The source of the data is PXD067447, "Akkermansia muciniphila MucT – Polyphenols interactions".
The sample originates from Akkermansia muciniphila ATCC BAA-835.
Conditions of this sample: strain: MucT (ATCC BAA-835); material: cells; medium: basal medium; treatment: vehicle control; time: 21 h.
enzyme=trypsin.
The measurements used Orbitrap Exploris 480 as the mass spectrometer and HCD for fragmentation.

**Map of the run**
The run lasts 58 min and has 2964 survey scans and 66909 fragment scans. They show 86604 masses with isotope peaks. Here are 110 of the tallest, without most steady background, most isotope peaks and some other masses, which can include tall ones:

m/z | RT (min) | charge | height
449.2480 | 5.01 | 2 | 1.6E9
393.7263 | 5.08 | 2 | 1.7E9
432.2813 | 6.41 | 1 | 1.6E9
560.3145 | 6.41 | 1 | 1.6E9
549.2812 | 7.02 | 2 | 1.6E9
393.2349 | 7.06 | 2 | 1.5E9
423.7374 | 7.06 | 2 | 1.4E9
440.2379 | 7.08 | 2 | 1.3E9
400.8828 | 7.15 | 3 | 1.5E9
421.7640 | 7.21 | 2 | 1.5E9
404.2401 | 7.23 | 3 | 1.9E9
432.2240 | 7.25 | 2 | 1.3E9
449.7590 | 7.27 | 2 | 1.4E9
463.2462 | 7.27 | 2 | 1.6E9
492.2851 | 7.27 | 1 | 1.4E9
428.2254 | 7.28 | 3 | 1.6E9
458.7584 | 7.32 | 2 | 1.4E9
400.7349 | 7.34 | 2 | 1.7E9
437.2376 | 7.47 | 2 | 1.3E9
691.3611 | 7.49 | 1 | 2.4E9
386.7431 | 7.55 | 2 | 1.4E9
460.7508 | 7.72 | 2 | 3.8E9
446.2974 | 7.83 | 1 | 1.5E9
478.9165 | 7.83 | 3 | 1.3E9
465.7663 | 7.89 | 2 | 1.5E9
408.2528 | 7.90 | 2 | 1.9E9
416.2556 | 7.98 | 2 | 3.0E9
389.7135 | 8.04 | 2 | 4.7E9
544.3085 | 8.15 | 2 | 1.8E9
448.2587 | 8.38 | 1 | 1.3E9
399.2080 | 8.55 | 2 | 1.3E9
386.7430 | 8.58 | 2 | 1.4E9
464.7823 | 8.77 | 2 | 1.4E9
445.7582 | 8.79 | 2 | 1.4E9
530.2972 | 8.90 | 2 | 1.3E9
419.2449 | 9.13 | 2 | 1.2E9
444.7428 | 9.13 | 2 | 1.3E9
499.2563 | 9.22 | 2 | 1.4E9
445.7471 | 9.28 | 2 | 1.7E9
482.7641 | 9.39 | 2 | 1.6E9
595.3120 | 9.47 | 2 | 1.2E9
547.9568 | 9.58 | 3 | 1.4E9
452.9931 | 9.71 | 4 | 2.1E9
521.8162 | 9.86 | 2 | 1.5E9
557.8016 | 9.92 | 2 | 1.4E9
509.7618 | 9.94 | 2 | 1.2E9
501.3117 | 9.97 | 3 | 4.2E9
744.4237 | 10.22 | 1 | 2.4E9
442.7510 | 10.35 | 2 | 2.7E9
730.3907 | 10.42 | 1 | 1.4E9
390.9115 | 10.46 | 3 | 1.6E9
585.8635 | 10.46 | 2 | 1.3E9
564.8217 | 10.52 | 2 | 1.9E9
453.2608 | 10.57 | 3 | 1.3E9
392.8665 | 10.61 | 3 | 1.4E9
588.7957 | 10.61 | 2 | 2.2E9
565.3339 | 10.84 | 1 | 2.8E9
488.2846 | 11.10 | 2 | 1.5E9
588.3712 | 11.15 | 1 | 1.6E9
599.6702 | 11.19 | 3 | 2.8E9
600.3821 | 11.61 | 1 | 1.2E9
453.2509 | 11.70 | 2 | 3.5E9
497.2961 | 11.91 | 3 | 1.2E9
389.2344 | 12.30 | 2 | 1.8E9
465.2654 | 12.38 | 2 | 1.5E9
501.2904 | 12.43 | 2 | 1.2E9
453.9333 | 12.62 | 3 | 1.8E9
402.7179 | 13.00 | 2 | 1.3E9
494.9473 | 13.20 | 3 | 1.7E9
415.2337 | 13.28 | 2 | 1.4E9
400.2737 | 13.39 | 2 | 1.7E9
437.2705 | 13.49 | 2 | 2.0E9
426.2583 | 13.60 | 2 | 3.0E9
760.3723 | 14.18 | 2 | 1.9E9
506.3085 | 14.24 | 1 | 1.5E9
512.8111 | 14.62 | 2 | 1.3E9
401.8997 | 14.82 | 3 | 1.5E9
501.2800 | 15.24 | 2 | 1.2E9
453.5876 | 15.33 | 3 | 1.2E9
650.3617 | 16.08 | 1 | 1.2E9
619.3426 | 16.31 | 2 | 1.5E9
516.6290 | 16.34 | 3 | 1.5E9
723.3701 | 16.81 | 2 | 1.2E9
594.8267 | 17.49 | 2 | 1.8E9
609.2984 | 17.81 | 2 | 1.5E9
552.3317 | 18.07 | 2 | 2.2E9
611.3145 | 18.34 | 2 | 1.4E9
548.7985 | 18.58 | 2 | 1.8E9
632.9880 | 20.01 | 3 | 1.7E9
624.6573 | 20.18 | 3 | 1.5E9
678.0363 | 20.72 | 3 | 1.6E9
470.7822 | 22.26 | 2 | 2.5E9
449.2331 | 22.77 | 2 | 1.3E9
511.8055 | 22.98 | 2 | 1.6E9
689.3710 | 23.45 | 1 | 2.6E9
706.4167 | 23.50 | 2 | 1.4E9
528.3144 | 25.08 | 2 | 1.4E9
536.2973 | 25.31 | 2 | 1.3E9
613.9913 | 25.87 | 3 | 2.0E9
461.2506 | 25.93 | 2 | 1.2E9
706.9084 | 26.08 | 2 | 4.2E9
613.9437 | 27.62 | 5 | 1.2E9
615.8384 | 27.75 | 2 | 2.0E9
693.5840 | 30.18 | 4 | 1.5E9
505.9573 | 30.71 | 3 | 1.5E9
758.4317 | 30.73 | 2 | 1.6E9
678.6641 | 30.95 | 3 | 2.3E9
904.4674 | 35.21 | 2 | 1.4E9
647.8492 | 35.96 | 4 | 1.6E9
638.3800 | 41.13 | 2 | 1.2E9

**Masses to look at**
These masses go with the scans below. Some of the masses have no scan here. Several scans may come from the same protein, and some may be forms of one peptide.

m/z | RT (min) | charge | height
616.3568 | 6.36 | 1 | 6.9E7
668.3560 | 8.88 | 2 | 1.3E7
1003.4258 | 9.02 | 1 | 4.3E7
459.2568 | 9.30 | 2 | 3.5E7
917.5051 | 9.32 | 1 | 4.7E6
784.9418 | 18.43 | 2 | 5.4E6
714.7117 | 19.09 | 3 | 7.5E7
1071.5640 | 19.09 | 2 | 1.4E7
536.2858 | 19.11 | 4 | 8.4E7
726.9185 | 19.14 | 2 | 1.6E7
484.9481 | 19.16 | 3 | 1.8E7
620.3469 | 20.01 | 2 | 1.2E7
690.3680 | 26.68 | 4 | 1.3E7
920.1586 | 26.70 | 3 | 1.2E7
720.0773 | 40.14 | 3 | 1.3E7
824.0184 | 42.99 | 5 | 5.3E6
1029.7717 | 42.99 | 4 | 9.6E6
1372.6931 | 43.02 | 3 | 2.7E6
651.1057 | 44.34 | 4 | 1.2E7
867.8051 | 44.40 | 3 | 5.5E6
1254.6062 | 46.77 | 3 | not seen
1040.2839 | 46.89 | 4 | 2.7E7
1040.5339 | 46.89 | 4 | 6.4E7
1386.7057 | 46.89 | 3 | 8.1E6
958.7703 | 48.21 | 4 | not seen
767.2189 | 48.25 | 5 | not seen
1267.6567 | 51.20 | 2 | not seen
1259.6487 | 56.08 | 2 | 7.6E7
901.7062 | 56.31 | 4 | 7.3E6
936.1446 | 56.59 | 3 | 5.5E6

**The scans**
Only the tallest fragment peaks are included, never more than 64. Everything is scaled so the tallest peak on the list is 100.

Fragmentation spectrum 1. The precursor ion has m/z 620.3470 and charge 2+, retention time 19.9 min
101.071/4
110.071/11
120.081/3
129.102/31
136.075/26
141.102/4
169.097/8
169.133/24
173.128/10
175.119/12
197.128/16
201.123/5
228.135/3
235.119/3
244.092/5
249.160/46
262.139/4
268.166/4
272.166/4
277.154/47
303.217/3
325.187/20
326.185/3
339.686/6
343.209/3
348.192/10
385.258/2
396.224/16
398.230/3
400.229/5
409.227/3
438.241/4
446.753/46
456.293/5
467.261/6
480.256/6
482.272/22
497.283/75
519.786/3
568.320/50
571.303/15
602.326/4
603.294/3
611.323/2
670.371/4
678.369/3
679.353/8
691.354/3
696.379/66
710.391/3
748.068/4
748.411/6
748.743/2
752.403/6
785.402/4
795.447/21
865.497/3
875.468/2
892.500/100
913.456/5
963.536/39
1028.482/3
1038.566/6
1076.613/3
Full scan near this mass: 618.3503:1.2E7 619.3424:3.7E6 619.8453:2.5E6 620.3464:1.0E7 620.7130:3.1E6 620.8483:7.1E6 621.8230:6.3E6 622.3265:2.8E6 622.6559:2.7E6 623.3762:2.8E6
Annotated peaks:
y1 +R 175.119
y4 +PGA 400.229
y5 +P 497.283
y6 +A 568.320
y7 +Q 696.379
y8 +V 795.447
y8^2 398.230
y9 +P 892.500
y9^2 446.753
y10 +A 963.536
y10^2 482.272
y11 +L 1076.613
b2 +YL 277.154
b3 +A 348.192
y5-NH3 480.256
y7-NH3 679.353
y9-NH3 875.468
y9-NH3^2 438.241
a2 249.160
int(AP-CO) 141.102
int(AP) 169.097
int(PV-CO) 169.133
int(PV) 197.128
int(VQ) 228.135
int(APV) 268.166
int(PVQ) 325.187
int(APVQ) 396.224
Q immonium 101.071
Y immonium 136.075
Likeliest peptide: YLAPVQAPPGAR
Reliability: 98%

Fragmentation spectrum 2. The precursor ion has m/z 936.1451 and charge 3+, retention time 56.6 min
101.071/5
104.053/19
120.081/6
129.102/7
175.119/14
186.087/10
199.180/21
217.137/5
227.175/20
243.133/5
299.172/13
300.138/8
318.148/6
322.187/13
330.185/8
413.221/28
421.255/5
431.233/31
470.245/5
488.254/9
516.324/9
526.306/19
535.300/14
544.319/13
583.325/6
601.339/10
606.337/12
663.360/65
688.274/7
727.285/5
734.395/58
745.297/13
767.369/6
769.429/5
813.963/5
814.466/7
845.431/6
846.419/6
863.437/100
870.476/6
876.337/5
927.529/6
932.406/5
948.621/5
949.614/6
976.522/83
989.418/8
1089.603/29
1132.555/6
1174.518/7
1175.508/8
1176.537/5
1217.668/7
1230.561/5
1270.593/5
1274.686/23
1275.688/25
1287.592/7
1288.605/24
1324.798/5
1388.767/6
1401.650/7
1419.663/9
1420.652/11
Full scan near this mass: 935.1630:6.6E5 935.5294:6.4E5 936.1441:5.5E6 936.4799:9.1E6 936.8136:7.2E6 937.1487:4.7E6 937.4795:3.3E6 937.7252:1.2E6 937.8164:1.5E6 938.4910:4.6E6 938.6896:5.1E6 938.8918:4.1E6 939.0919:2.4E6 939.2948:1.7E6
Annotated peaks:
y1 +R 175.119
y2 +F 322.187
y3 +V 421.255
y4 +N 535.300
y5 +A 606.337
y6 +G 663.360
y7 +A 734.395
y8 +E 863.437
y9 +I 976.522
y10 +L 1089.603
y11 +Q 1217.668
y12 +G 1274.686
b2 +II 227.175
b3 +C 330.185
b4 +T 431.233
b5 +I 544.319
b6 +G 601.339
b8 +PA 769.429
b9 +T 870.476
b13 1288.605
b14 +M 1419.663
y8-H2O 845.431
y8-NH3 846.419
b4-H2O 413.221
b5-H2O 526.306
b6-H2O 583.325
b13-H2O 1270.593
b14-H2O 1401.650
a2 199.180
a5 516.324
int(GQ) 186.087
int(IE) 243.133
int(LGQ) 299.172
int(ICT-H2O) 300.138
int(ICT) 318.148
Q immonium 101.071
M immonium 104.053
F immonium 120.081
y12 13C 1275.688
Likeliest peptide: IICTIGPATDTSDMLGQLIEAGANVFR
Reliability: 99%

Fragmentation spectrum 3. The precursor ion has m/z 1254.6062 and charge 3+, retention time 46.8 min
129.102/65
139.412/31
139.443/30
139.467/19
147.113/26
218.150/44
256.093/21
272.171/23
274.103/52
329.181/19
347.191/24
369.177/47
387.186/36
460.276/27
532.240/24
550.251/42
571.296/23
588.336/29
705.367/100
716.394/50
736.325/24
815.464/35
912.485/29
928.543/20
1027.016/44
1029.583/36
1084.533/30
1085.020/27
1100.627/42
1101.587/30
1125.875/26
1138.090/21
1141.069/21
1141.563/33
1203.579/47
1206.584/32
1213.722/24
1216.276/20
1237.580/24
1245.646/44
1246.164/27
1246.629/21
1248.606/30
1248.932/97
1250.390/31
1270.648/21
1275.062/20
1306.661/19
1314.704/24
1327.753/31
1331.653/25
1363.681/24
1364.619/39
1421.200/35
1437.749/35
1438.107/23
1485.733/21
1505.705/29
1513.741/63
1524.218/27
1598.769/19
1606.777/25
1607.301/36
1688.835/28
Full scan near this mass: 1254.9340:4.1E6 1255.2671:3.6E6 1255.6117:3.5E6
Annotated peaks:
y1 +K 147.113
y2 +A 218.150
y3 +E 347.191
y4 +L 460.276
y5 +Q 588.336
y6 +Q 716.394
y7 +V 815.464
y8 +L 928.543
y9 +T 1029.583
y10 +A 1100.627
y11 +L 1213.722
y12 +N 1327.753
y16^2 912.485
y18^2 +ND 1027.016
y19^2 +D 1084.533
y20^2 +I 1141.069
y21^2 +M 1206.584
y23^2 +SL 1306.661
y24^2 +N 1363.681
y25^2 +D 1421.200
y27^2 +GK 1513.741
y28^2 +W 1606.777
b3 +DGT 274.103
b4 +I 387.186
b5 +Y 550.251
b6 +W 736.325
b22^2 1275.062
y1-H2O 129.102
y3-H2O 329.181
b3-H2O 256.093
b4-H2O 369.177
b5-H2O 532.240
parent-H2O^3 1248.606
parent-NH3^3 1248.932
y20^2 13C 1141.563
Likeliest peptide: DGTIYWGKDNSLMIDNDMNNHNLATLVQQLEAK
Reliability: 99%

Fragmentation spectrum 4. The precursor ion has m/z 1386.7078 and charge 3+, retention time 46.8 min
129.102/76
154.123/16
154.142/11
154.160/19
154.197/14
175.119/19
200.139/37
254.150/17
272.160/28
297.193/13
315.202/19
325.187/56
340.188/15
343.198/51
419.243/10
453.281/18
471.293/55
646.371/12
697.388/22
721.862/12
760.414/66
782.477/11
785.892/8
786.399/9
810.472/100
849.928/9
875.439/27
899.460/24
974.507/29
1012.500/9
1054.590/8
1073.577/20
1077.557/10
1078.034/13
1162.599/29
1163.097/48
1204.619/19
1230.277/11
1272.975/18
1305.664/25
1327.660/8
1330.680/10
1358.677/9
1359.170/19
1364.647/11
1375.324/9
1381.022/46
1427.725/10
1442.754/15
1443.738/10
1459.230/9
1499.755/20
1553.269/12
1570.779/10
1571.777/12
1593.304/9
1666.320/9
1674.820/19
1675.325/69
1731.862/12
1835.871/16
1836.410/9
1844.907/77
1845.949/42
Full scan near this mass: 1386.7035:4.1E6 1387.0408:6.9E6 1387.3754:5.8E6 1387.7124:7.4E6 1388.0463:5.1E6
Annotated peaks:
y1 +R 175.119
y3 +LM 419.243
y6 +GGI 646.371
y7 +N 760.414
y8 +D 875.439
y9 +V 974.507
y10 +V 1073.577
y11 +M 1204.619
y12 +T 1305.664
y13^2 +H 721.862
y14 +G 1499.755
y15 +A 1570.779
y15^2 785.892
y16^2 +Q 849.928
y17^2 +V 899.460
y22^2 1162.599
y31^2 1674.820
b3 +LGT 272.160
b4 +A 343.198
b5 +K 471.293
b7 +PE 697.388
b8 +L 810.472
b10 +PF 1054.590
y31-NH3^2 1666.320
b3-H2O 254.150
b4-H2O 325.187
b5-H2O 453.281
a4 315.202
a8 782.477
parent-NH3^3 1381.022
int(AK) 200.139
int(AKP) 297.193
int(PEL) 340.188
y15^2 13C 786.399
y22^2 13C 1163.097
y15 13C 1571.777
y31^2 13C 1675.325
Likeliest peptide: LGTAKPELPFSTTVNYDGLLQDVQAGHTMVVDNGGILMR
Reliability: 99%

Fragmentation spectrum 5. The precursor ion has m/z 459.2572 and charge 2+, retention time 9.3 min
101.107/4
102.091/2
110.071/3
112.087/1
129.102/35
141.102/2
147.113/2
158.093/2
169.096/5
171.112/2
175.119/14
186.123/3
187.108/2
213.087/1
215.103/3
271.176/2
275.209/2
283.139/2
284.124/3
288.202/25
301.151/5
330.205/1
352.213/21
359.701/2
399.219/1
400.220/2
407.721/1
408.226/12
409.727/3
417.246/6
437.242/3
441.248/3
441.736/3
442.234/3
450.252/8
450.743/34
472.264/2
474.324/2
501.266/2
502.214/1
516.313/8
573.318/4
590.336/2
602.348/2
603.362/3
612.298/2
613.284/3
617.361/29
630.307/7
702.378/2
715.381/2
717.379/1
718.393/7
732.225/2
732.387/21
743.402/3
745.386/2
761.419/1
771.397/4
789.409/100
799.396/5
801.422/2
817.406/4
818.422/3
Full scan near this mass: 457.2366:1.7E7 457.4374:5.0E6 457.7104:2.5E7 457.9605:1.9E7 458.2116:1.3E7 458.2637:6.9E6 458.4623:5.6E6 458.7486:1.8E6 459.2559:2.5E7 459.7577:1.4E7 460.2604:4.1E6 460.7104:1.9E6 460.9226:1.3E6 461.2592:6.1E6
Annotated peaks:
y1 +R 175.119
y2 +I 288.202
y3 +E 417.246
y4 +V 516.313
y5 +T 617.361
y6 +D 732.387
y7 +G 789.409
b2 +KG 186.123
b3 +D 301.151
b5 +TV 501.266
b6 +E 630.307
y1-NH3 158.093
y2-NH3 271.176
y3-NH3 400.220
y7-H2O 771.397
b2-NH3 169.096
b3-H2O 283.139
b3-NH3 284.124
b6-H2O 612.298
b6-NH3 613.284
a1 101.107
parent-H2O^2 450.252
parent-NH3^2 450.743
R-NH3 immonium 112.087
Likeliest peptide: KGDTVEIR
Reliability: 99%

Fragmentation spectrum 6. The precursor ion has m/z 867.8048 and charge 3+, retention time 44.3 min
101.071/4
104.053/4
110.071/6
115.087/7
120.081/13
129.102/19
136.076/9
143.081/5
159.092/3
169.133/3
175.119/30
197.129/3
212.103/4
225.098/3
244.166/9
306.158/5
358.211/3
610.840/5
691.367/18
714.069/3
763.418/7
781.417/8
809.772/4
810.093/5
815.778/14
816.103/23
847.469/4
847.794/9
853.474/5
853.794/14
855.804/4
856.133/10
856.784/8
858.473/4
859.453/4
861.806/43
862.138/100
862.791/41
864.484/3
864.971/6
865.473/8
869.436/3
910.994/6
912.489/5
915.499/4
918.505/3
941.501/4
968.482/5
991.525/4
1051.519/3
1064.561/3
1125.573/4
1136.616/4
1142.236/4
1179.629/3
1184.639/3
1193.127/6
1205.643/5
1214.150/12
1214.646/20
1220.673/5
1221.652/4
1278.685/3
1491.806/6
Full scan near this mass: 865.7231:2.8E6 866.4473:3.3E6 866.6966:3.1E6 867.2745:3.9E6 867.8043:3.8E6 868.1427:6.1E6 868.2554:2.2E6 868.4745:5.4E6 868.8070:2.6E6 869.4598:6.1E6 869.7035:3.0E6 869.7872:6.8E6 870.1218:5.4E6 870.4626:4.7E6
Annotated peaks:
y1 +R 175.119
y11 1220.673
y11^2 610.840
y16^2 910.994
y20^3 763.418
b7 781.417
b12^2 691.367
b16^2 912.489
b22^2 1214.150
parent-H2O^3 861.806
F immonium 120.081
parent-H2O^3 13C 862.138
b22^2 13C 1214.646
Likeliest peptide: IAEVRPDRLICDVLTEGVFGSRR
Reliability: 60%

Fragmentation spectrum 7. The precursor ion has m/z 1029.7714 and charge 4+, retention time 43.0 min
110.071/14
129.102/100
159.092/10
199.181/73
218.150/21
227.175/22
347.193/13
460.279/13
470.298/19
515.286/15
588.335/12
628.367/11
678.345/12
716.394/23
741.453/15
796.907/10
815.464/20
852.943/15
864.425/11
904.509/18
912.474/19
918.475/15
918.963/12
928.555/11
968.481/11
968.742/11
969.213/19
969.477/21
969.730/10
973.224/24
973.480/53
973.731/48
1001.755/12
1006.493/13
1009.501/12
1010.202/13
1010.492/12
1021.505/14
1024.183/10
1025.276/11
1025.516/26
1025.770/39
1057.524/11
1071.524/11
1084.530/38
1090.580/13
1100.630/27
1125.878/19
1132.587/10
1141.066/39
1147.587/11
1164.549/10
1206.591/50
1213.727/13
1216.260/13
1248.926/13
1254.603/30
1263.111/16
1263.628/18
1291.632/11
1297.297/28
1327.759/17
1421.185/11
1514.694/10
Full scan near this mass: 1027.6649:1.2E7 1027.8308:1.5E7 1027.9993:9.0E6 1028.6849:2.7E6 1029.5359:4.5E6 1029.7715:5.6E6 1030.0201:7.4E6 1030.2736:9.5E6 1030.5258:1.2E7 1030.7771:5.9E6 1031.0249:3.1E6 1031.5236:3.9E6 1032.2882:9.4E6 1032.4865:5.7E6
Against scan 3, this peptide measures about 354.26 Da heavier. Shared peaks include scan 3's y10, y11, y12, y16^2, y19^2, y20^2, y21^2 and y25^2. Shifted by that mass: scan 3's b3 to 628.367 (b6 here), b4 to 741.453 (b7 here), b5 to 904.509 (b8 here), b6 to 1090.580 (b9 here).
Annotated peaks:
y2 +AK 218.150
y3 +E 347.193
y4 +L 460.279
y5 +Q 588.335
y6 +Q 716.394
y7 +V 815.464
y8 +L 928.555
y10 +AT 1100.630
y11 +L 1213.727
y12 +N 1327.759
y16^2 912.474
y19^2 +DND 1084.530
y20^2 +I 1141.066
y21^2 +M 1206.591
y22^2 +L 1263.111
y25^2 +DNS 1421.185
y27^3 +GK 1009.501
y28^3 +W 1071.524
y29^3 +Y 1125.878
y32^3 +GTI 1216.260
y33^3 +D 1254.603
y34^3 +K 1297.297
y34^4 973.224
b2 +II 227.175
b4 +KD 470.298
b6 +GT 628.367
b7 +I 741.453
b8 +Y 904.509
b9 +W 1090.580
b15^2 852.943
b16^2 +M 918.475
y1-H2O 129.102
a2 199.181
parent-H2O^4 1025.276
parent-NH3^4 1025.516
H immonium 110.071
W immonium 159.092
y34^4 13C 973.480
y34^4 13C2 973.731
parent-NH3^4 13C 1025.770
Likeliest peptide: IIKDGTIYWGKDNSLMIDNDMNNHNLATLVQQLEAK
Reliability: 99%

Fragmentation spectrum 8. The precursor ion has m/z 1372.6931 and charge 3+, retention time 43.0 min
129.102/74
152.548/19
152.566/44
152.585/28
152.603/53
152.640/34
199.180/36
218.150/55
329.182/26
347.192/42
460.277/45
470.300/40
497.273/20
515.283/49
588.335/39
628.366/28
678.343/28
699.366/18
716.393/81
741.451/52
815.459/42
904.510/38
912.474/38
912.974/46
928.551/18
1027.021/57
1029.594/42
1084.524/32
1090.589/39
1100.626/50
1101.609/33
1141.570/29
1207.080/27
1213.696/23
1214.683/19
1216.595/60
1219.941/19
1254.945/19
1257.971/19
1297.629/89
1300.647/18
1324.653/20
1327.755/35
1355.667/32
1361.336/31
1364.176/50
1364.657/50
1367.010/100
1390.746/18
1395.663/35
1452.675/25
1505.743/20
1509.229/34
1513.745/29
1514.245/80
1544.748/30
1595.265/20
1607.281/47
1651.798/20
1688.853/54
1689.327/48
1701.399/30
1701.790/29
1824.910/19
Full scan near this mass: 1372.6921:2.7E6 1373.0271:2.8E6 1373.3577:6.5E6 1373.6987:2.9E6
The same neutral mass as scan 7, at another charge and at about the same time. Shared peaks include scan 7's y5, y6, y7, y8, y10, y12, y16^2 and y19^2.
Annotated peaks:
y2 +AK 218.150
y3 +E 347.192
y4 +L 460.277
y5 +Q 588.335
y6 +Q 716.393
y7 +V 815.459
y8 +L 928.551
y9 +T 1029.594
y10 +A 1100.626
y12 +NL 1327.755
y16^2 912.474
y18^2 +ND 1027.021
y19^2 +D 1084.524
y27^2 1513.745
b4 470.300
b6 +GT 628.366
b7 +I 741.451
b8 +Y 904.510
b9 +W 1090.589
b12 +GKD 1390.746
y1-H2O 129.102
y3-H2O 329.182
y6-NH3 699.366
y23-H2O^2 1297.629
a2 199.180
parent-NH3^3 1367.010
y16^2 13C 912.974
y27^2 13C 1514.245
Likeliest peptide: IIKDGTIYWGKDNSLMIDNDMNNHNLATLVQQLEAK
Reliability: 99%

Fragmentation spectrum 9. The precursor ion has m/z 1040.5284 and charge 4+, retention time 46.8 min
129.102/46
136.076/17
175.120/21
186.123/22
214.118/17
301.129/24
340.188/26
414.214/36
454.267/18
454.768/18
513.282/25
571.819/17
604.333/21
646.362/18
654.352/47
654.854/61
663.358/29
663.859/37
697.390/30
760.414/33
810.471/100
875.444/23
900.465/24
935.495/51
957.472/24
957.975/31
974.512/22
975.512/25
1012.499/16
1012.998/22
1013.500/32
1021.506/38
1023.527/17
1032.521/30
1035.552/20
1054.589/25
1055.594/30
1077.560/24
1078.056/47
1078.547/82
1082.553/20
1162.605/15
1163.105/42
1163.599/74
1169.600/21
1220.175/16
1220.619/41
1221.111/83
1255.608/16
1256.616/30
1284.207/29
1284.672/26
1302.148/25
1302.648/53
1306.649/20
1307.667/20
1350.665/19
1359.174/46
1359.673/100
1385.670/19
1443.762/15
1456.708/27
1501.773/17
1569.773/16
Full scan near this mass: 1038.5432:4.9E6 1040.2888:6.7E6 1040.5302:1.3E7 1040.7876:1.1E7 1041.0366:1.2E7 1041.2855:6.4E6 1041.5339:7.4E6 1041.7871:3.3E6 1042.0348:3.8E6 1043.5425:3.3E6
Annotated peaks:
y1 +R 175.120
y6 646.362
y7 +N 760.414
y8 +D 875.444
y9 +V 974.512
y18^2 957.472
y19^2 +Q 1021.506
y20^2 +L 1078.056
y22^2 +GL 1163.105
y23^2 +D 1220.619
y24^2 +Y 1302.148
b7 697.390
b8 +L 810.471
b9^2 +P 454.267
b10 +F 1054.589
b26^2 1359.174
y19-H2O^2 1012.499
y19-NH3^2 1012.998
b7-H2O^2 340.188
b13-H2O^2 663.358
b13-NH3^2 663.859
b26-NH3^2 1350.665
Y immonium 136.076
b9^2 13C 454.768
y18^2 13C 957.975
y9 13C 975.512
y19-NH3^2 13C 1013.500
b10 13C 1055.594
y22^2 13C 1163.599
y23^2 13C 1221.111
y24^2 13C 1302.648
b26^2 13C 1359.673
Likeliest peptide: LGTAKPELPFSTTVNYDGLLQDVQ(+0.98)AGHTMVVDNGGILMR
Reliability: 40%
Other possibilities: LGTAKPELPFSTTVNYDGLLQ(+0.98)DVQAGHTMVVDNGGILMR (10%)
The peaks do not settle the modification site.

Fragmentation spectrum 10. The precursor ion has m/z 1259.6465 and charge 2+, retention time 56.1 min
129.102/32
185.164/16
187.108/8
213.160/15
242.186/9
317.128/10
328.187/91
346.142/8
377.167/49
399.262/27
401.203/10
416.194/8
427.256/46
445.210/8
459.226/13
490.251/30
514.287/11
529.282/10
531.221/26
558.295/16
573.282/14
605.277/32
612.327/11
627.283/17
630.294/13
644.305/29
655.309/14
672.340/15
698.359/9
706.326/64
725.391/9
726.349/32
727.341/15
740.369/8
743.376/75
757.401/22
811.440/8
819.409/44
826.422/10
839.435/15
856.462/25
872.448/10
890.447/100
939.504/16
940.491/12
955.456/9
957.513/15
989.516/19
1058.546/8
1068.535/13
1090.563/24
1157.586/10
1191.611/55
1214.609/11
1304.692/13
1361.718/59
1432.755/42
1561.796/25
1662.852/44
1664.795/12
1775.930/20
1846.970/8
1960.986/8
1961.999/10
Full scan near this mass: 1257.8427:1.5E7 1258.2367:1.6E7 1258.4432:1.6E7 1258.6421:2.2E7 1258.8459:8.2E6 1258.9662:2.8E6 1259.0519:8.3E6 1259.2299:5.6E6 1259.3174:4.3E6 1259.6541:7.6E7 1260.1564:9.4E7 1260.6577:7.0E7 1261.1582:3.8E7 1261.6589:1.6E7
Annotated peaks:
y3 +KDD 377.167
y4 +L 490.251
y5 +D 605.277
y6 +T 706.326
y7 +L 819.409
y8 +A 890.447
y9 +V 989.516
y10 +T 1090.563
y11 +T 1191.611
y12 +I 1304.692
y13 +G 1361.718
y14 +A 1432.755
y15 +E 1561.796
y16 +T 1662.852
y17 +L 1775.930
y18 +A 1846.970
b2 +VI 213.160
b3 +D 328.187
b4 +V 427.256
b5 +M 558.295
b6 +N 672.340
b7 +A 743.376
b8 +L 856.462
b9 +T 957.513
b11 +EA 1157.586
b12 +G 1214.609
b6-NH3 655.309
b7-NH3 726.349
b8-NH3 839.435
b9-H2O 939.504
b10-H2O 1068.535
a2 185.164
a4 399.262
int(LK) 242.186
int(MNA) 317.128
int(DVM) 346.142
int(ALTD) 401.203
int(VMNA) 416.194
int(IDVM) 459.226
Likeliest peptide: VIDVMNALTEAGITTVALTDLKDD
Reliability: 90%

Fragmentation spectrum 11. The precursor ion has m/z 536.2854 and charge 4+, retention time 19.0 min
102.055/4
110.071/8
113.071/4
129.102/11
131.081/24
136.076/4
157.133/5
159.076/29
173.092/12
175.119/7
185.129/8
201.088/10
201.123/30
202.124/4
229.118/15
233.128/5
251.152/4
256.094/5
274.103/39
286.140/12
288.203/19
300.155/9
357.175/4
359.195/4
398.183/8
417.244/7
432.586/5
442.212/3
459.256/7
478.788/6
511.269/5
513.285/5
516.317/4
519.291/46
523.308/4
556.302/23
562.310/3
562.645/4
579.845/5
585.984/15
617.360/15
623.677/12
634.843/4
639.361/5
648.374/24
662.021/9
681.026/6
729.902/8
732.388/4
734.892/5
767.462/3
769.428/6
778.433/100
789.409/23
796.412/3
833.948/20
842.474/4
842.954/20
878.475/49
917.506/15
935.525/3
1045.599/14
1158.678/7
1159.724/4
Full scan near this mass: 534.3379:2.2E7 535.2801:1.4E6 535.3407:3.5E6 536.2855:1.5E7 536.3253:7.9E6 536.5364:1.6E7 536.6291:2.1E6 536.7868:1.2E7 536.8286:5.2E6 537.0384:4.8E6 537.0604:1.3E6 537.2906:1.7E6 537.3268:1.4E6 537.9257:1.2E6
Relative to scan 5, the neutral mass is about 1224.61 Da heavier. Shared peaks include scan 5's y1, y2, y3, y4, y5, y6 and y7.
Annotated peaks:
y1 +R 175.119
y2 +I 288.203
y3 +E 417.244
y4 +V 516.317
y5 +T 617.360
y6 +D 732.388
y7 +G 789.409
y8 +K 917.506
y8^2 459.256
y9 +K 1045.599
y9^2 523.308
y10 +L 1158.678
y10^2 579.845
y11^2 +H 648.374
y11^3 432.586
y12^2 +Y 729.902
y13^2 +P 778.433
y13^3 519.291
y14^2 +E 842.954
y14^3 562.310
y15^2 +A 878.475
y15^3 585.984
y16^3 +L 623.677
y17^3 +D 662.021
y18^3 +G 681.026
b2 +TG 159.076
b3 +D 274.103
y13-H2O^2 769.428
y14-H2O^2 833.948
b3-H2O 256.094
a2 131.081
int(LA-CO) 157.133
int(AE-CO) 173.092
int(LA) 185.129
int(AE) 201.088
int(TV) 201.123
int(DL) 229.118
int(HL) 251.152
int(GDL) 286.140
int(DLA) 300.155
int(GDLA) 357.175
int(PYH) 398.183
int(PYHL) 511.269
int(PYHLK) 639.361
E immonium 102.055
H immonium 110.071
Y immonium 136.076
y14^3 13C 562.645
Likeliest peptide: TGDLAEPYHLKKGDTVEIR
Reliability: 99%

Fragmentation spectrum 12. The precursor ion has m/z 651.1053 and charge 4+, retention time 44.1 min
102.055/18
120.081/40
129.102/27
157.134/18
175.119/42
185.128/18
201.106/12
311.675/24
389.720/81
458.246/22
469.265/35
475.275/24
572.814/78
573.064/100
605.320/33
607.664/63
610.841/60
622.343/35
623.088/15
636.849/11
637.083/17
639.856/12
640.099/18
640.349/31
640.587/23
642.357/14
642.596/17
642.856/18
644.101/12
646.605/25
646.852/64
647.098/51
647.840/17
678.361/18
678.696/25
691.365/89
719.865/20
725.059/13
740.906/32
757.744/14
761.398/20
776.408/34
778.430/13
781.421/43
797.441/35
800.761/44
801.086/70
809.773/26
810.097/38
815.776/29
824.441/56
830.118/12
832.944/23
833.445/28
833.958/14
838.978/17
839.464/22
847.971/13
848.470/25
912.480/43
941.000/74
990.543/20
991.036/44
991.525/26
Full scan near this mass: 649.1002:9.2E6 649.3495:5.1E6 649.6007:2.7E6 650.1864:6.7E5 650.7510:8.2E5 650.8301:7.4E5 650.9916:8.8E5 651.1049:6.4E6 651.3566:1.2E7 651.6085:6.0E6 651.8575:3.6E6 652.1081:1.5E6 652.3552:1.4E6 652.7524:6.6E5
Annotated peaks:
y1 +R 175.119
y4 +GSR 475.275
y5 +F 622.343
y5^2 311.675
y7 +GV 778.430
y7^2 389.720
y11^2 610.841
y13^2 +CD 719.865
y14^2 +I 776.408
y15^2 +L 832.944
y16^3 +R 607.664
y18^3 +PD 678.361
y20^4 +VR 572.814
y22^3 +AE 830.118
b2 +IA 185.128
b7 781.421
b8^2 +R 469.265
b12^2 691.365
b13^2 +V 740.906
b14^2 +L 797.441
b15^2 +T 847.971
b16^2 +E 912.480
b17^2 +G 941.000
b18^2 +V 990.543
b21^3 +FGS 757.744
b22^3 +R 809.773
y4-NH3 458.246
y5-NH3 605.320
y7-NH3 761.398
y15-NH3^2 824.441
b15-H2O^2 838.978
b15-NH3^2 839.464
a2 157.134
parent-H2O^4 646.605
parent-NH3^4 646.852
E immonium 102.055
F immonium 120.081
y20^4 13C 573.064
parent-NH3^4 13C 647.098
y18^3 13C 678.696
y15^2 13C 833.445
b15^2 13C 848.470
b18^2 13C 991.036
Likeliest peptide: IAEVRPDRLICDVLTEGVFGSRR
Reliability: 99%

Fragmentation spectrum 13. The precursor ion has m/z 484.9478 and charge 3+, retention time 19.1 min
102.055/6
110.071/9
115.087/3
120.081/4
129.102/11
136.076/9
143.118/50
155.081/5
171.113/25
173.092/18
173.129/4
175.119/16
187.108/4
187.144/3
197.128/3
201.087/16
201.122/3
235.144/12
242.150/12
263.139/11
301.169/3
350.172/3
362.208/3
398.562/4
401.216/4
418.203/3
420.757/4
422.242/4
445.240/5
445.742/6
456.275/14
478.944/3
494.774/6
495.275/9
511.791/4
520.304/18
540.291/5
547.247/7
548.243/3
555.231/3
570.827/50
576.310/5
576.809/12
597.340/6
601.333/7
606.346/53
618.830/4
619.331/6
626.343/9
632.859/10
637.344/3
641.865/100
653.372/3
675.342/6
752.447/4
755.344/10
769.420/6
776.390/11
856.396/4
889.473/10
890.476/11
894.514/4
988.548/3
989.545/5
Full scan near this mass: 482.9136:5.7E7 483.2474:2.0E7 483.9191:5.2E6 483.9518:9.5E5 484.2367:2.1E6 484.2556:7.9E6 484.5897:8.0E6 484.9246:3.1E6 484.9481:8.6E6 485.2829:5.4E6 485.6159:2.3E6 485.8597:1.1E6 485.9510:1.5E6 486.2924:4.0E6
Annotated peaks:
y1 +R 175.119
y3 +PE 401.216
y7^2 420.757
y8^2 +A 456.275
y9^2 +Q 520.304
y10^2 +T 570.827
y11^2 +A 606.346
y12^2 +A 641.865
b2 +GL 171.113
b3 +A 242.150
y4-NH3 540.291
y5-NH3 653.372
y6-NH3 752.447
y8-NH3 894.514
y9-NH3^2 511.791
y11-H2O^2 597.340
y12-H2O^2 632.859
a2 143.118
parent-H2O^3 478.944
int(AT-H2O) 155.081
int(AT) 173.092
E immonium 102.055
Likeliest peptide: GLAATQAAVLRPER
Reliability: 99%
Apparently also in the isolation window: AEVYVLTKEEGGR, charge 3, m/z 484.25; its peaks: b2 201.087, y4 418.203, y5 547.247, y6 675.342, y7 776.390, y8 889.473, y9 988.548

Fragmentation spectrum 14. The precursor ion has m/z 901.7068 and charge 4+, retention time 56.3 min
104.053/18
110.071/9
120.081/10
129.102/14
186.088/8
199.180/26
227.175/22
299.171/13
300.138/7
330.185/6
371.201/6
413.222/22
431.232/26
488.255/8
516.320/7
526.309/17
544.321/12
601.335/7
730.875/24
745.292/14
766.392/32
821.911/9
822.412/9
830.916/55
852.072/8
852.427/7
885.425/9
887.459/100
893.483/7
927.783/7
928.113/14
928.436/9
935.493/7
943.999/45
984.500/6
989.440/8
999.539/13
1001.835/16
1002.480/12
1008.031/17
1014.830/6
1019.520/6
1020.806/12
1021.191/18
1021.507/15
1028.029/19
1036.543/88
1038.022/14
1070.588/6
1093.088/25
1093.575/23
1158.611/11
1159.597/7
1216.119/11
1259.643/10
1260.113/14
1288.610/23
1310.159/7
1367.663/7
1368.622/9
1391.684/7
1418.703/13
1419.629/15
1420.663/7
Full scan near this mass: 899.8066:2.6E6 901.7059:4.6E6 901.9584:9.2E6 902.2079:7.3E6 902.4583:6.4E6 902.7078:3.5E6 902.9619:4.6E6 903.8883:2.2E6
Relative to scan 2, this peptide measures about 797.38 Da heavier. The peaks in common include scan 2's b2, b3, b4, b5, b6 and b13.
Annotated peaks:
y3 +HSK 371.201
y13^2 730.875
y14^2 +A 766.392
y15^2 +E 830.916
y16^2 +I 887.459
y17^2 +L 943.999
y18^2 +Q 1008.031
y19^2 +G 1036.543
y20^2 +L 1093.088
y21^2 +M 1158.611
y22^2 +D 1216.119
y23^2 +S 1259.643
y24^2 +T 1310.159
y25^2 +D 1367.663
y28^3 +PAT 1001.835
b2 +II 227.175
b3 +C 330.185
b4 +T 431.232
b5 +I 544.321
b6 +G 601.335
b13 1288.610
b14 +M 1419.629
y1-H2O 129.102
y15-H2O^2 821.911
y15-NH3^2 822.412
y17-NH3^2 935.493
y19-NH3^2 1028.029
b4-H2O 413.222
b5-H2O 526.309
a2 199.180
a5 516.320
int(GQ) 186.088
int(LGQ) 299.171
M immonium 104.053
H immonium 110.071
F immonium 120.081
Likeliest peptide: IICTIGPATDTSDMLGQLIEAGANVFRLNMSHSK
Reliability: 99%

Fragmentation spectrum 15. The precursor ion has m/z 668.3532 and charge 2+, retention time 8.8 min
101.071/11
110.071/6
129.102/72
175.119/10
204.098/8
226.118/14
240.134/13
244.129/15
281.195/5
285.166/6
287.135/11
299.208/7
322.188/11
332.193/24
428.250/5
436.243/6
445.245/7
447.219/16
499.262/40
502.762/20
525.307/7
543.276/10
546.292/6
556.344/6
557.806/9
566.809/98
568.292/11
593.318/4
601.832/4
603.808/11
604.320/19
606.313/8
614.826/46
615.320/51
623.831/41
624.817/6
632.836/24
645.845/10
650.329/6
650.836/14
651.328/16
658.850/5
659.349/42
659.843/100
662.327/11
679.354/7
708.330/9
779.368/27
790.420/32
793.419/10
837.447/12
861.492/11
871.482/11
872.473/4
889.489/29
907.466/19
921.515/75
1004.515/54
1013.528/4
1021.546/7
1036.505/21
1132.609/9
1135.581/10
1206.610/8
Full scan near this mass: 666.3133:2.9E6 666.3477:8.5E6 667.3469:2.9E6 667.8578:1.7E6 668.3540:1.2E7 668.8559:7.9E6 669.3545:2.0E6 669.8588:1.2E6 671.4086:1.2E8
Annotated peaks: -
Likeliest peptide: not identified
Several fragments fit a peptide of similar m/z: KAVEKAQEEFR, charge 2, m/z 667.86; its peaks: y1 175.119, b3 299.208, y2 322.188, b4 428.250, b5 556.344, y5 708.330, y6 779.368, y7 907.466, b9 1013.528, y8 1036.505, y9 1135.581, y10 1206.610

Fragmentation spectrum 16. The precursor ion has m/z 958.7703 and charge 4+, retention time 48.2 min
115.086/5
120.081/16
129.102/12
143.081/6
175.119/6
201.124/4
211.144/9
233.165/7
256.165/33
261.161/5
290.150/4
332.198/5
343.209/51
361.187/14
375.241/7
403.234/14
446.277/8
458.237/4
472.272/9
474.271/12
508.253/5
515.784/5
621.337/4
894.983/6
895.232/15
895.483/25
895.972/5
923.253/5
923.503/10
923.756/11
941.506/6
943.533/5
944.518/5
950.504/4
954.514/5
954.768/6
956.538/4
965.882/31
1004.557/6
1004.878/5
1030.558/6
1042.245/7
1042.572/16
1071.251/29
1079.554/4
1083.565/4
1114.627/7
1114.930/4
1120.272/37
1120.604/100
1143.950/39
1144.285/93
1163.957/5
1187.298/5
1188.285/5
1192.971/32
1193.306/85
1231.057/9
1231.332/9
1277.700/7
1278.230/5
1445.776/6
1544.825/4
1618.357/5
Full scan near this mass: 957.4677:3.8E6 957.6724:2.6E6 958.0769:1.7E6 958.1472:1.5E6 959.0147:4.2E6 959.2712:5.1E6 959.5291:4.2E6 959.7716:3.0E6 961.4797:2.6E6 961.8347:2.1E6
Annotated peaks:
y1 +R 175.119
y3 +PA 343.209
y4 +D 458.237
y8 943.533
y8^2 472.272
y9 +S 1030.558
y9^2 515.784
y26^3 965.882
y28^3 +ND 1042.245
y29^3 +S 1071.251
y30^3 +F 1120.272
y31^3 +A 1143.950
y32^3 +F 1192.971
y32^4 894.983
y33^4 +I 923.253
b2 +AA 143.081
b3 +I 256.165
b4 +F 403.234
b5 +A 474.271
b6 +F 621.337
b32^3 1163.957
a2 115.086
a4 375.241
a5 446.277
parent-NH3^4 954.514
int(AIF) 332.198
F immonium 120.081
y32^4 13C 895.232
y32^4 13C2 895.483
y33^4 13C 923.503
y33^4 13C2 923.756
parent-NH3^4 13C 954.768
y28^3 13C 1042.572
y30^3 13C 1120.604
y31^3 13C 1144.285
y32^3 13C 1193.306
Likeliest peptide: AAIFAFSNDPVVVRQLALARDVTAFESPFLKDPAR
Reliability: 90%

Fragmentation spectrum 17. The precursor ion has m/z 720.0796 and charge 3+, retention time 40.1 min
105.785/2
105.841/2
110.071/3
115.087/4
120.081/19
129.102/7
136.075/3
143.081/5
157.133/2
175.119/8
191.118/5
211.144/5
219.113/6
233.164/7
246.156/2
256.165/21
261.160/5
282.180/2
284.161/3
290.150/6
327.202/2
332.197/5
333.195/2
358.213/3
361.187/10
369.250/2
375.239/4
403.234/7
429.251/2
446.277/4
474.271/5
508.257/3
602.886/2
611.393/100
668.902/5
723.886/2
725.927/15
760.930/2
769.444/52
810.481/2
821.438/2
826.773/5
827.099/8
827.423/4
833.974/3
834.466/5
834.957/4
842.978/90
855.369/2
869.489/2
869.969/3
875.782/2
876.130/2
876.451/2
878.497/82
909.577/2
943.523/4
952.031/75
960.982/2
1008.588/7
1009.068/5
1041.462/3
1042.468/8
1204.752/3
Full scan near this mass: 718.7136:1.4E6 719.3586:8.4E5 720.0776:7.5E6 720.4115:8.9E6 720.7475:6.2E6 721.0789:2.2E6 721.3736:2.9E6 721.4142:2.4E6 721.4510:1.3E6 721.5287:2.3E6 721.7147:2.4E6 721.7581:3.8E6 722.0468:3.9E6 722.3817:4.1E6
Compared with scan 16, this peptide measures about 1673.84 Da lighter. Recurring here: scan 16's b2, b3, b4, b5 and y1.
Annotated peaks:
y1 +R 175.119
y2 +A 246.156
y11^2 611.393
y12^2 +D 668.902
y13^2 +N 725.927
y14^2 +S 769.444
y15^2 +F 842.978
y16^2 +A 878.497
y17^2 +F 952.031
b2 +AA 143.081
b3 +I 256.165
b4 +F 403.234
b5 +A 474.271
y11-NH3 1204.752
y14-NH3^2 760.930
y15-H2O^2 833.974
y15-NH3^2 834.466
y16-H2O^2 869.489
y17-NH3^2 943.523
a2 115.087
a4 375.239
a5 446.277
int(FA-CO) 191.118
int(FA) 219.113
int(IF-CO) 233.164
int(IF) 261.160
int(AIF) 332.197
int(LALA) 369.250
F immonium 120.081
Likeliest peptide: AAIFAFSNDPVVVRQLALAR
Reliability: 99%

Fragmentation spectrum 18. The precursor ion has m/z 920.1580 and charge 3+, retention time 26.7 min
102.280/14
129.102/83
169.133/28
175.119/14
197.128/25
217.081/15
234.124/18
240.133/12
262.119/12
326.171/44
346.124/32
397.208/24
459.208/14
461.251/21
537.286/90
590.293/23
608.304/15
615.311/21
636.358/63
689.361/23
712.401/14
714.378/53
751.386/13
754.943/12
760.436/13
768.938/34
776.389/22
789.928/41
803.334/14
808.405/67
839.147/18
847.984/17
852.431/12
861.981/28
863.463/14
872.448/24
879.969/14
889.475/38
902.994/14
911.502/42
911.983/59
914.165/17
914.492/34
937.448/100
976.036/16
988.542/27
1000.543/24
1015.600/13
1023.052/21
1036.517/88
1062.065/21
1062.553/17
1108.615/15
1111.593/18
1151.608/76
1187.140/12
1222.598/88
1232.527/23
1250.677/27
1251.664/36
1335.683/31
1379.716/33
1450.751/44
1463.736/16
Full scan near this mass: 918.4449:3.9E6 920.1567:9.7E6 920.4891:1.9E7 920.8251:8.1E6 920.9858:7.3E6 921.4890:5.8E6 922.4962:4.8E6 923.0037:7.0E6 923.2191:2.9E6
Annotated peaks:
y1 +R 175.119
y4 +PHQ 537.286
y5 +V 636.358
y6 +D 751.386
y7 +G 808.405
y8 +E 937.448
y9 +V 1036.517
y10 +W 1222.598
y11 +L 1335.683
y12 +Q 1463.736
y15^2 +PVV 879.969
y18^2 +GTK 1023.052
y21^2 +SAV 1151.608
y22^2 +A 1187.140
y23^2 +E 1251.664
b6 615.311
b7 +V 714.378
b9 +GT 872.448
b10 +K 1000.543
b14^2 712.401
b15^2 +L 768.938
b16^2 +W 861.981
b18^2 +VE 976.036
b20^2 +GD 1062.065
b21^2 +V 1111.593
b2-NH3 240.133
b17-NH3^2 902.994
parent-H2O^3 914.165
parent-NH3^3 914.492
int(PV-CO) 169.133
int(PV) 197.128
Likeliest peptide: KQEASAVGTKPVVQLWVEGDVPHQR
Reliability: 99%
Apparently also in the isolation window: NFKAEVYVLTKEEGGR, charge 2, m/z 920.48; its peaks: b2 262.119, b4 461.251, b5 590.293, b6 689.361, y7 776.389, b7 852.431, y8 889.475, y9 988.542, y11 1250.677, y12 1379.716, y13 1450.751

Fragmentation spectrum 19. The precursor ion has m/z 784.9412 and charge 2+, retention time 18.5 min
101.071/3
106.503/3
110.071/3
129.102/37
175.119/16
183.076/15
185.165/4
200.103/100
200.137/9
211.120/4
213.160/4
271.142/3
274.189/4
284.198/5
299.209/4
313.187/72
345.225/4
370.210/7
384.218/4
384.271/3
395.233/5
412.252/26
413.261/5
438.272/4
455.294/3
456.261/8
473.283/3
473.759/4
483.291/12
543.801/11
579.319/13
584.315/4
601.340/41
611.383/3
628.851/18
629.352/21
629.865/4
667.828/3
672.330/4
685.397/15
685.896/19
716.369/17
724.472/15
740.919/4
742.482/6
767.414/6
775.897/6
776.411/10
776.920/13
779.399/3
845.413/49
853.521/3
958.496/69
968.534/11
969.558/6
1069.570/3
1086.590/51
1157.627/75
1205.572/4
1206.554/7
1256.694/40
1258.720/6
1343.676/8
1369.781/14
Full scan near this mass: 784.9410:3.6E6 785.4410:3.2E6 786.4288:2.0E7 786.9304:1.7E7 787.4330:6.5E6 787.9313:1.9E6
Annotated peaks:
y1 +R 175.119
y2 +V 274.189
y3 +A 345.225
y4 +Q 473.283
y5 +Q 601.340
y6 +D 716.369
y7 +E 845.413
y8 +I 958.496
y9 +K 1086.590
y9^2 543.801
y10 +A 1157.627
y10^2 579.319
y11 +V 1256.694
y11^2 628.851
y12 +I 1369.781
y12^2 685.397
b2 +AQ 200.103
b3 +I 313.187
b4 +V 412.252
b5 +A 483.291
b6 +K 611.383
b7 +I 724.472
b8 +E 853.521
b9 +D 968.534
y4-NH3 456.261
y5-NH3 584.315
y9-NH3 1069.570
y13-NH3^2 740.919
b2-NH3 183.076
b4-NH3 395.233
a5 455.294
int(IV-CO) 185.165
int(AK) 200.137
int(IV) 213.160
int(IVA) 284.198
int(VAK) 299.209
Q immonium 101.071
y11^2 13C 629.352
y12^2 13C 685.896
Likeliest peptide: AQIVAKIEDQQAVR
Reliability: 99%

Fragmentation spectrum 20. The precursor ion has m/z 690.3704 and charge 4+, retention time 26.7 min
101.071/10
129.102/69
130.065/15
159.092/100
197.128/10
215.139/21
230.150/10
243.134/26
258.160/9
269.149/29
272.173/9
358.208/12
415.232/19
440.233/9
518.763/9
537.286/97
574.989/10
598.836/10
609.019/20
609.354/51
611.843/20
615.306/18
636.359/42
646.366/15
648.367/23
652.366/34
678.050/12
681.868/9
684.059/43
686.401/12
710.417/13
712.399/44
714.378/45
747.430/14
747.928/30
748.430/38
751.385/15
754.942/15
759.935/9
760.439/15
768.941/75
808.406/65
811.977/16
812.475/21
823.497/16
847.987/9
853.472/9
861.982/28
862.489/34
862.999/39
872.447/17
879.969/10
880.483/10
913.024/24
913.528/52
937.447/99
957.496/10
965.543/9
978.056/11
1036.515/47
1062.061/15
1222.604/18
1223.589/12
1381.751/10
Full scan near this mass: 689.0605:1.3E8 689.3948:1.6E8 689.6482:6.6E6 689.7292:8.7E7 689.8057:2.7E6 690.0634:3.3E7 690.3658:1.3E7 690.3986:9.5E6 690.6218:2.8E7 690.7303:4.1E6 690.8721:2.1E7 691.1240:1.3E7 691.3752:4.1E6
The same neutral mass as scan 18, at another charge and at about the same time. Recurring here: scan 18's y4, y5, y6, y7, y8, y9, y10 and y15^2.
Annotated peaks:
y3 +HQR 440.233
y4 +P 537.286
y4^2 269.149
y5 +V 636.359
y6 +D 751.385
y7 +G 808.406
y8 +E 937.447
y9 +V 1036.515
y9^2 518.763
y10 +W 1222.604
y15^2 879.969
b6 615.306
b7 +V 714.378
b9 +GT 872.447
b12^2 +KPV 598.836
b13^2 +V 648.367
b14^2 +Q 712.399
b15^2 +L 768.941
b16^2 +W 861.982
b16^3 574.989
b20^2 1062.061
b15-H2O^2 759.935
b16-NH3^2 853.472
a3 358.208
int(PV) 197.128
int(TK) 230.150
Q immonium 101.071
W immonium 159.092
b15-H2O^2 13C 760.439
b16^2 13C 862.489
Likeliest peptide: KQEASAVGTKPVVQLWVEGDVPHQR
Reliability: 99%

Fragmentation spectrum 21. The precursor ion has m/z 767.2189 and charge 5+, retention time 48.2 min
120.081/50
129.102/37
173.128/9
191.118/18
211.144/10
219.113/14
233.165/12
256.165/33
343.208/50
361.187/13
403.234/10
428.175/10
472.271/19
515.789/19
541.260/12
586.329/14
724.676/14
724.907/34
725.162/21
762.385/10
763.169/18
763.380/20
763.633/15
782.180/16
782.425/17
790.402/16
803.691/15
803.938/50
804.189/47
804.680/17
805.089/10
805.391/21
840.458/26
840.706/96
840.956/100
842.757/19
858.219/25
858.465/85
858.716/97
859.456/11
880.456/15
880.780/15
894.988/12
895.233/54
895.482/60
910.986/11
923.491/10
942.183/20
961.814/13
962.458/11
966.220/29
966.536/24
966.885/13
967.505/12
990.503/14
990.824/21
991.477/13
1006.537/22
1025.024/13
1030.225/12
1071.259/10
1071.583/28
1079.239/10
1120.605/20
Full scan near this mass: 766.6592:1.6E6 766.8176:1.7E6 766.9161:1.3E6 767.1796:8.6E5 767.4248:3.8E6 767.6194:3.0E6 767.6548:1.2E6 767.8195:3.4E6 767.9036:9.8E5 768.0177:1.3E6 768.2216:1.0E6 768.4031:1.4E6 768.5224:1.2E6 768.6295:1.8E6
The same neutral mass as scan 16, in a different charge state and at about the same time. The peaks in common include scan 16's b3, b4, y3, y8^2 and y9^2.
Annotated peaks:
y3 +PAR 343.208
y5 +KD 586.329
y8^2 +PFL 472.271
y9^2 +S 515.789
y21^3 782.425
b3 +AAI 256.165
b4 +F 403.234
b8-NH3 805.391
F immonium 120.081
Likeliest peptide: AAIFAFSNDPVVVRQLALARDVTAFESPFLKDPAR
Reliability: 60%

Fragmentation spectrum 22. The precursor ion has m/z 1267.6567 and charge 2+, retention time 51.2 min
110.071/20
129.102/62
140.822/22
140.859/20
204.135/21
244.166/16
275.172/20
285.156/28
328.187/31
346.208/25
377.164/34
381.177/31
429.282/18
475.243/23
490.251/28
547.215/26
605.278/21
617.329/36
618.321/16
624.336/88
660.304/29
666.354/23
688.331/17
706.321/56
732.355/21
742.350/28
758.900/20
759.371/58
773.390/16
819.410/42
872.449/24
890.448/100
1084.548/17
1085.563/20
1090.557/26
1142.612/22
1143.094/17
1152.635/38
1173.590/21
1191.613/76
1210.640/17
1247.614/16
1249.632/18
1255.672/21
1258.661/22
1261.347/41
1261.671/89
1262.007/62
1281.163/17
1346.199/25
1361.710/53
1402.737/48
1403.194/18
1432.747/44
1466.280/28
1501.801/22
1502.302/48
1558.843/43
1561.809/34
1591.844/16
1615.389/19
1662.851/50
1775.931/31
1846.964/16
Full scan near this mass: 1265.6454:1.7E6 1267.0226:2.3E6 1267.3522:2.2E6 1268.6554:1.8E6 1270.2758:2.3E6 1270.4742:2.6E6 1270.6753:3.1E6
Relative to scan 10, this peptide measures about 16.02 Da heavier. Shared peaks include that scan's y10, y11, y13, y14, y15, y16, y17 and y18. Shifted by that mass: scan 10's b11 to 1173.590.
Annotated peaks:
y3 +KDD 377.164
y4 +L 490.251
y5 +D 605.278
y6 +T 706.321
y7 +L 819.410
y8 +A 890.448
y10 +TV 1090.557
y11 +T 1191.613
y13 +GI 1361.710
y14 +A 1432.747
y15 +E 1561.809
y16 +T 1662.851
y17 +L 1775.931
y18 +A 1846.964
b3 +VID 328.187
b6 +VM(+15.99)N 688.331
b7 +A 759.371
b8 +L 872.449
b11 +TEA 1173.590
b6-CH4SO 624.336
b7-NH3 742.350
b10-H2O 1084.548
parent-H2O^2 1258.661
Likeliest peptide: VIDVM(+15.99)NALTEAGITTVALTDLKDD
Reliability: 99%

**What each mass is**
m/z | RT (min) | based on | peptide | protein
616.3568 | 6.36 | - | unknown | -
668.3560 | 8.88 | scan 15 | unknown | -
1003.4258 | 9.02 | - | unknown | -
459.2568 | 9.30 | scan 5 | KGDTVEIR | Pyruvate kinase (B2UNF7)
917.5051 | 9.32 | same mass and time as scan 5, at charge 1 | KGDTVEIR | Pyruvate kinase (B2UNF7)
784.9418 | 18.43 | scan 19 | AQIVAKIEDQQAVR | Pyruvate kinase (B2UNF7)
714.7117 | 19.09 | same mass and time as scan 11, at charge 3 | TGDLAEPYHLKKGDTVEIR | Pyruvate kinase (B2UNF7)
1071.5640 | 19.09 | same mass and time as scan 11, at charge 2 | TGDLAEPYHLKKGDTVEIR | Pyruvate kinase (B2UNF7)
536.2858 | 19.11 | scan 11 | TGDLAEPYHLKKGDTVEIR | Pyruvate kinase (B2UNF7)
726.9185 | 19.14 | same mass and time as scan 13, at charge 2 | GLAATQAAVLRPER | Pyruvate kinase (B2UNF7)
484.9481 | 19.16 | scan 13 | GLAATQAAVLRPER | Pyruvate kinase (B2UNF7)
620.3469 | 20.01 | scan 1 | YLAPVQAPPGAR | Lipolytic protein G-D-S-L family (B2UQW3)
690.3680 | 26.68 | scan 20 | KQEASAVGTKPVVQLWVEGDVPHQR | Biopolymer transport protein ExbD/TolR (B2UP14)
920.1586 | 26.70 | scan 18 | KQEASAVGTKPVVQLWVEGDVPHQR | Biopolymer transport protein ExbD/TolR (B2UP14)
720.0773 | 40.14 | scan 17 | AAIFAFSNDPVVVRQLALAR | Pyruvate kinase (B2UNF7)
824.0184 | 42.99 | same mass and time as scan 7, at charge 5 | IIKDGTIYWGKDNSLMIDNDMNNHNLATLVQQLEAK | Biopolymer transport protein ExbD/TolR (B2UP14)
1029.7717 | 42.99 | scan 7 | IIKDGTIYWGKDNSLMIDNDMNNHNLATLVQQLEAK | Biopolymer transport protein ExbD/TolR (B2UP14)
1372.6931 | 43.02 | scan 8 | IIKDGTIYWGKDNSLMIDNDMNNHNLATLVQQLEAK | Biopolymer transport protein ExbD/TolR (B2UP14)
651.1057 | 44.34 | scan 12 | IAEVRPDRLICDVLTEGVFGSRR | Pyruvate kinase (B2UNF7)
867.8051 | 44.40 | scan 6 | IAEVRPDRLICDVLTEGVFGSRR (uncertain) | Pyruvate kinase (B2UNF7), if the peptide is right
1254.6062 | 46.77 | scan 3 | DGTIYWGKDNSLMIDNDMNNHNLATLVQQLEAK | Biopolymer transport protein ExbD/TolR (B2UP14)
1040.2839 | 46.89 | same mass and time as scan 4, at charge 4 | LGTAKPELPFSTTVNYDGLLQDVQAGHTMVVDNGGILMR | Pyruvate kinase (B2UNF7)
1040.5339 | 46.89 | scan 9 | LGTAKPELPFSTTVNYDGLLQDVQ(+0.98)AGHTMVVDNGGILMR (only a guess) | Pyruvate kinase (B2UNF7), if the peptide is right
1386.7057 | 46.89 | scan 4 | LGTAKPELPFSTTVNYDGLLQDVQAGHTMVVDNGGILMR | Pyruvate kinase (B2UNF7)
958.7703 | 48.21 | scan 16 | AAIFAFSNDPVVVRQLALARDVTAFESPFLKDPAR | Pyruvate kinase (B2UNF7)
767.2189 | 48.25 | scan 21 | AAIFAFSNDPVVVRQLALARDVTAFESPFLKDPAR (uncertain) | Pyruvate kinase (B2UNF7), if the peptide is right
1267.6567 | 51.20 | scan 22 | VIDVM(+15.99)NALTEAGITTVALTDLKDD | Biopolymer transport protein ExbD/TolR (B2UP14)
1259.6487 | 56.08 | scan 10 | VIDVMNALTEAGITTVALTDLKDD | Biopolymer transport protein ExbD/TolR (B2UP14)
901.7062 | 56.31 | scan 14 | IICTIGPATDTSDMLGQLIEAGANVFRLNMSHSK | Pyruvate kinase (B2UNF7)
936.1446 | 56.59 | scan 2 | IICTIGPATDTSDMLGQLIEAGANVFR | Pyruvate kinase (B2UNF7)

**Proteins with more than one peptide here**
- Scans 2, 4, 5, 11, 12, 13, 14, 16, 17 and 19: 10 peptides of Pyruvate kinase (Amuc_0431, B2UNF7). These scans cover residues 12-45, 80-160, 218-231 and 382-430 of its 473 residues. Scans 6, 9 and 21 may belong here too.
- Scans 3, 7, 8, 10, 18, 20 and 22: 4 peptides of Biopolymer transport protein ExbD/TolR (Amuc_0546, B2UP14). These scans cover residues 68-152 of its 152 residues.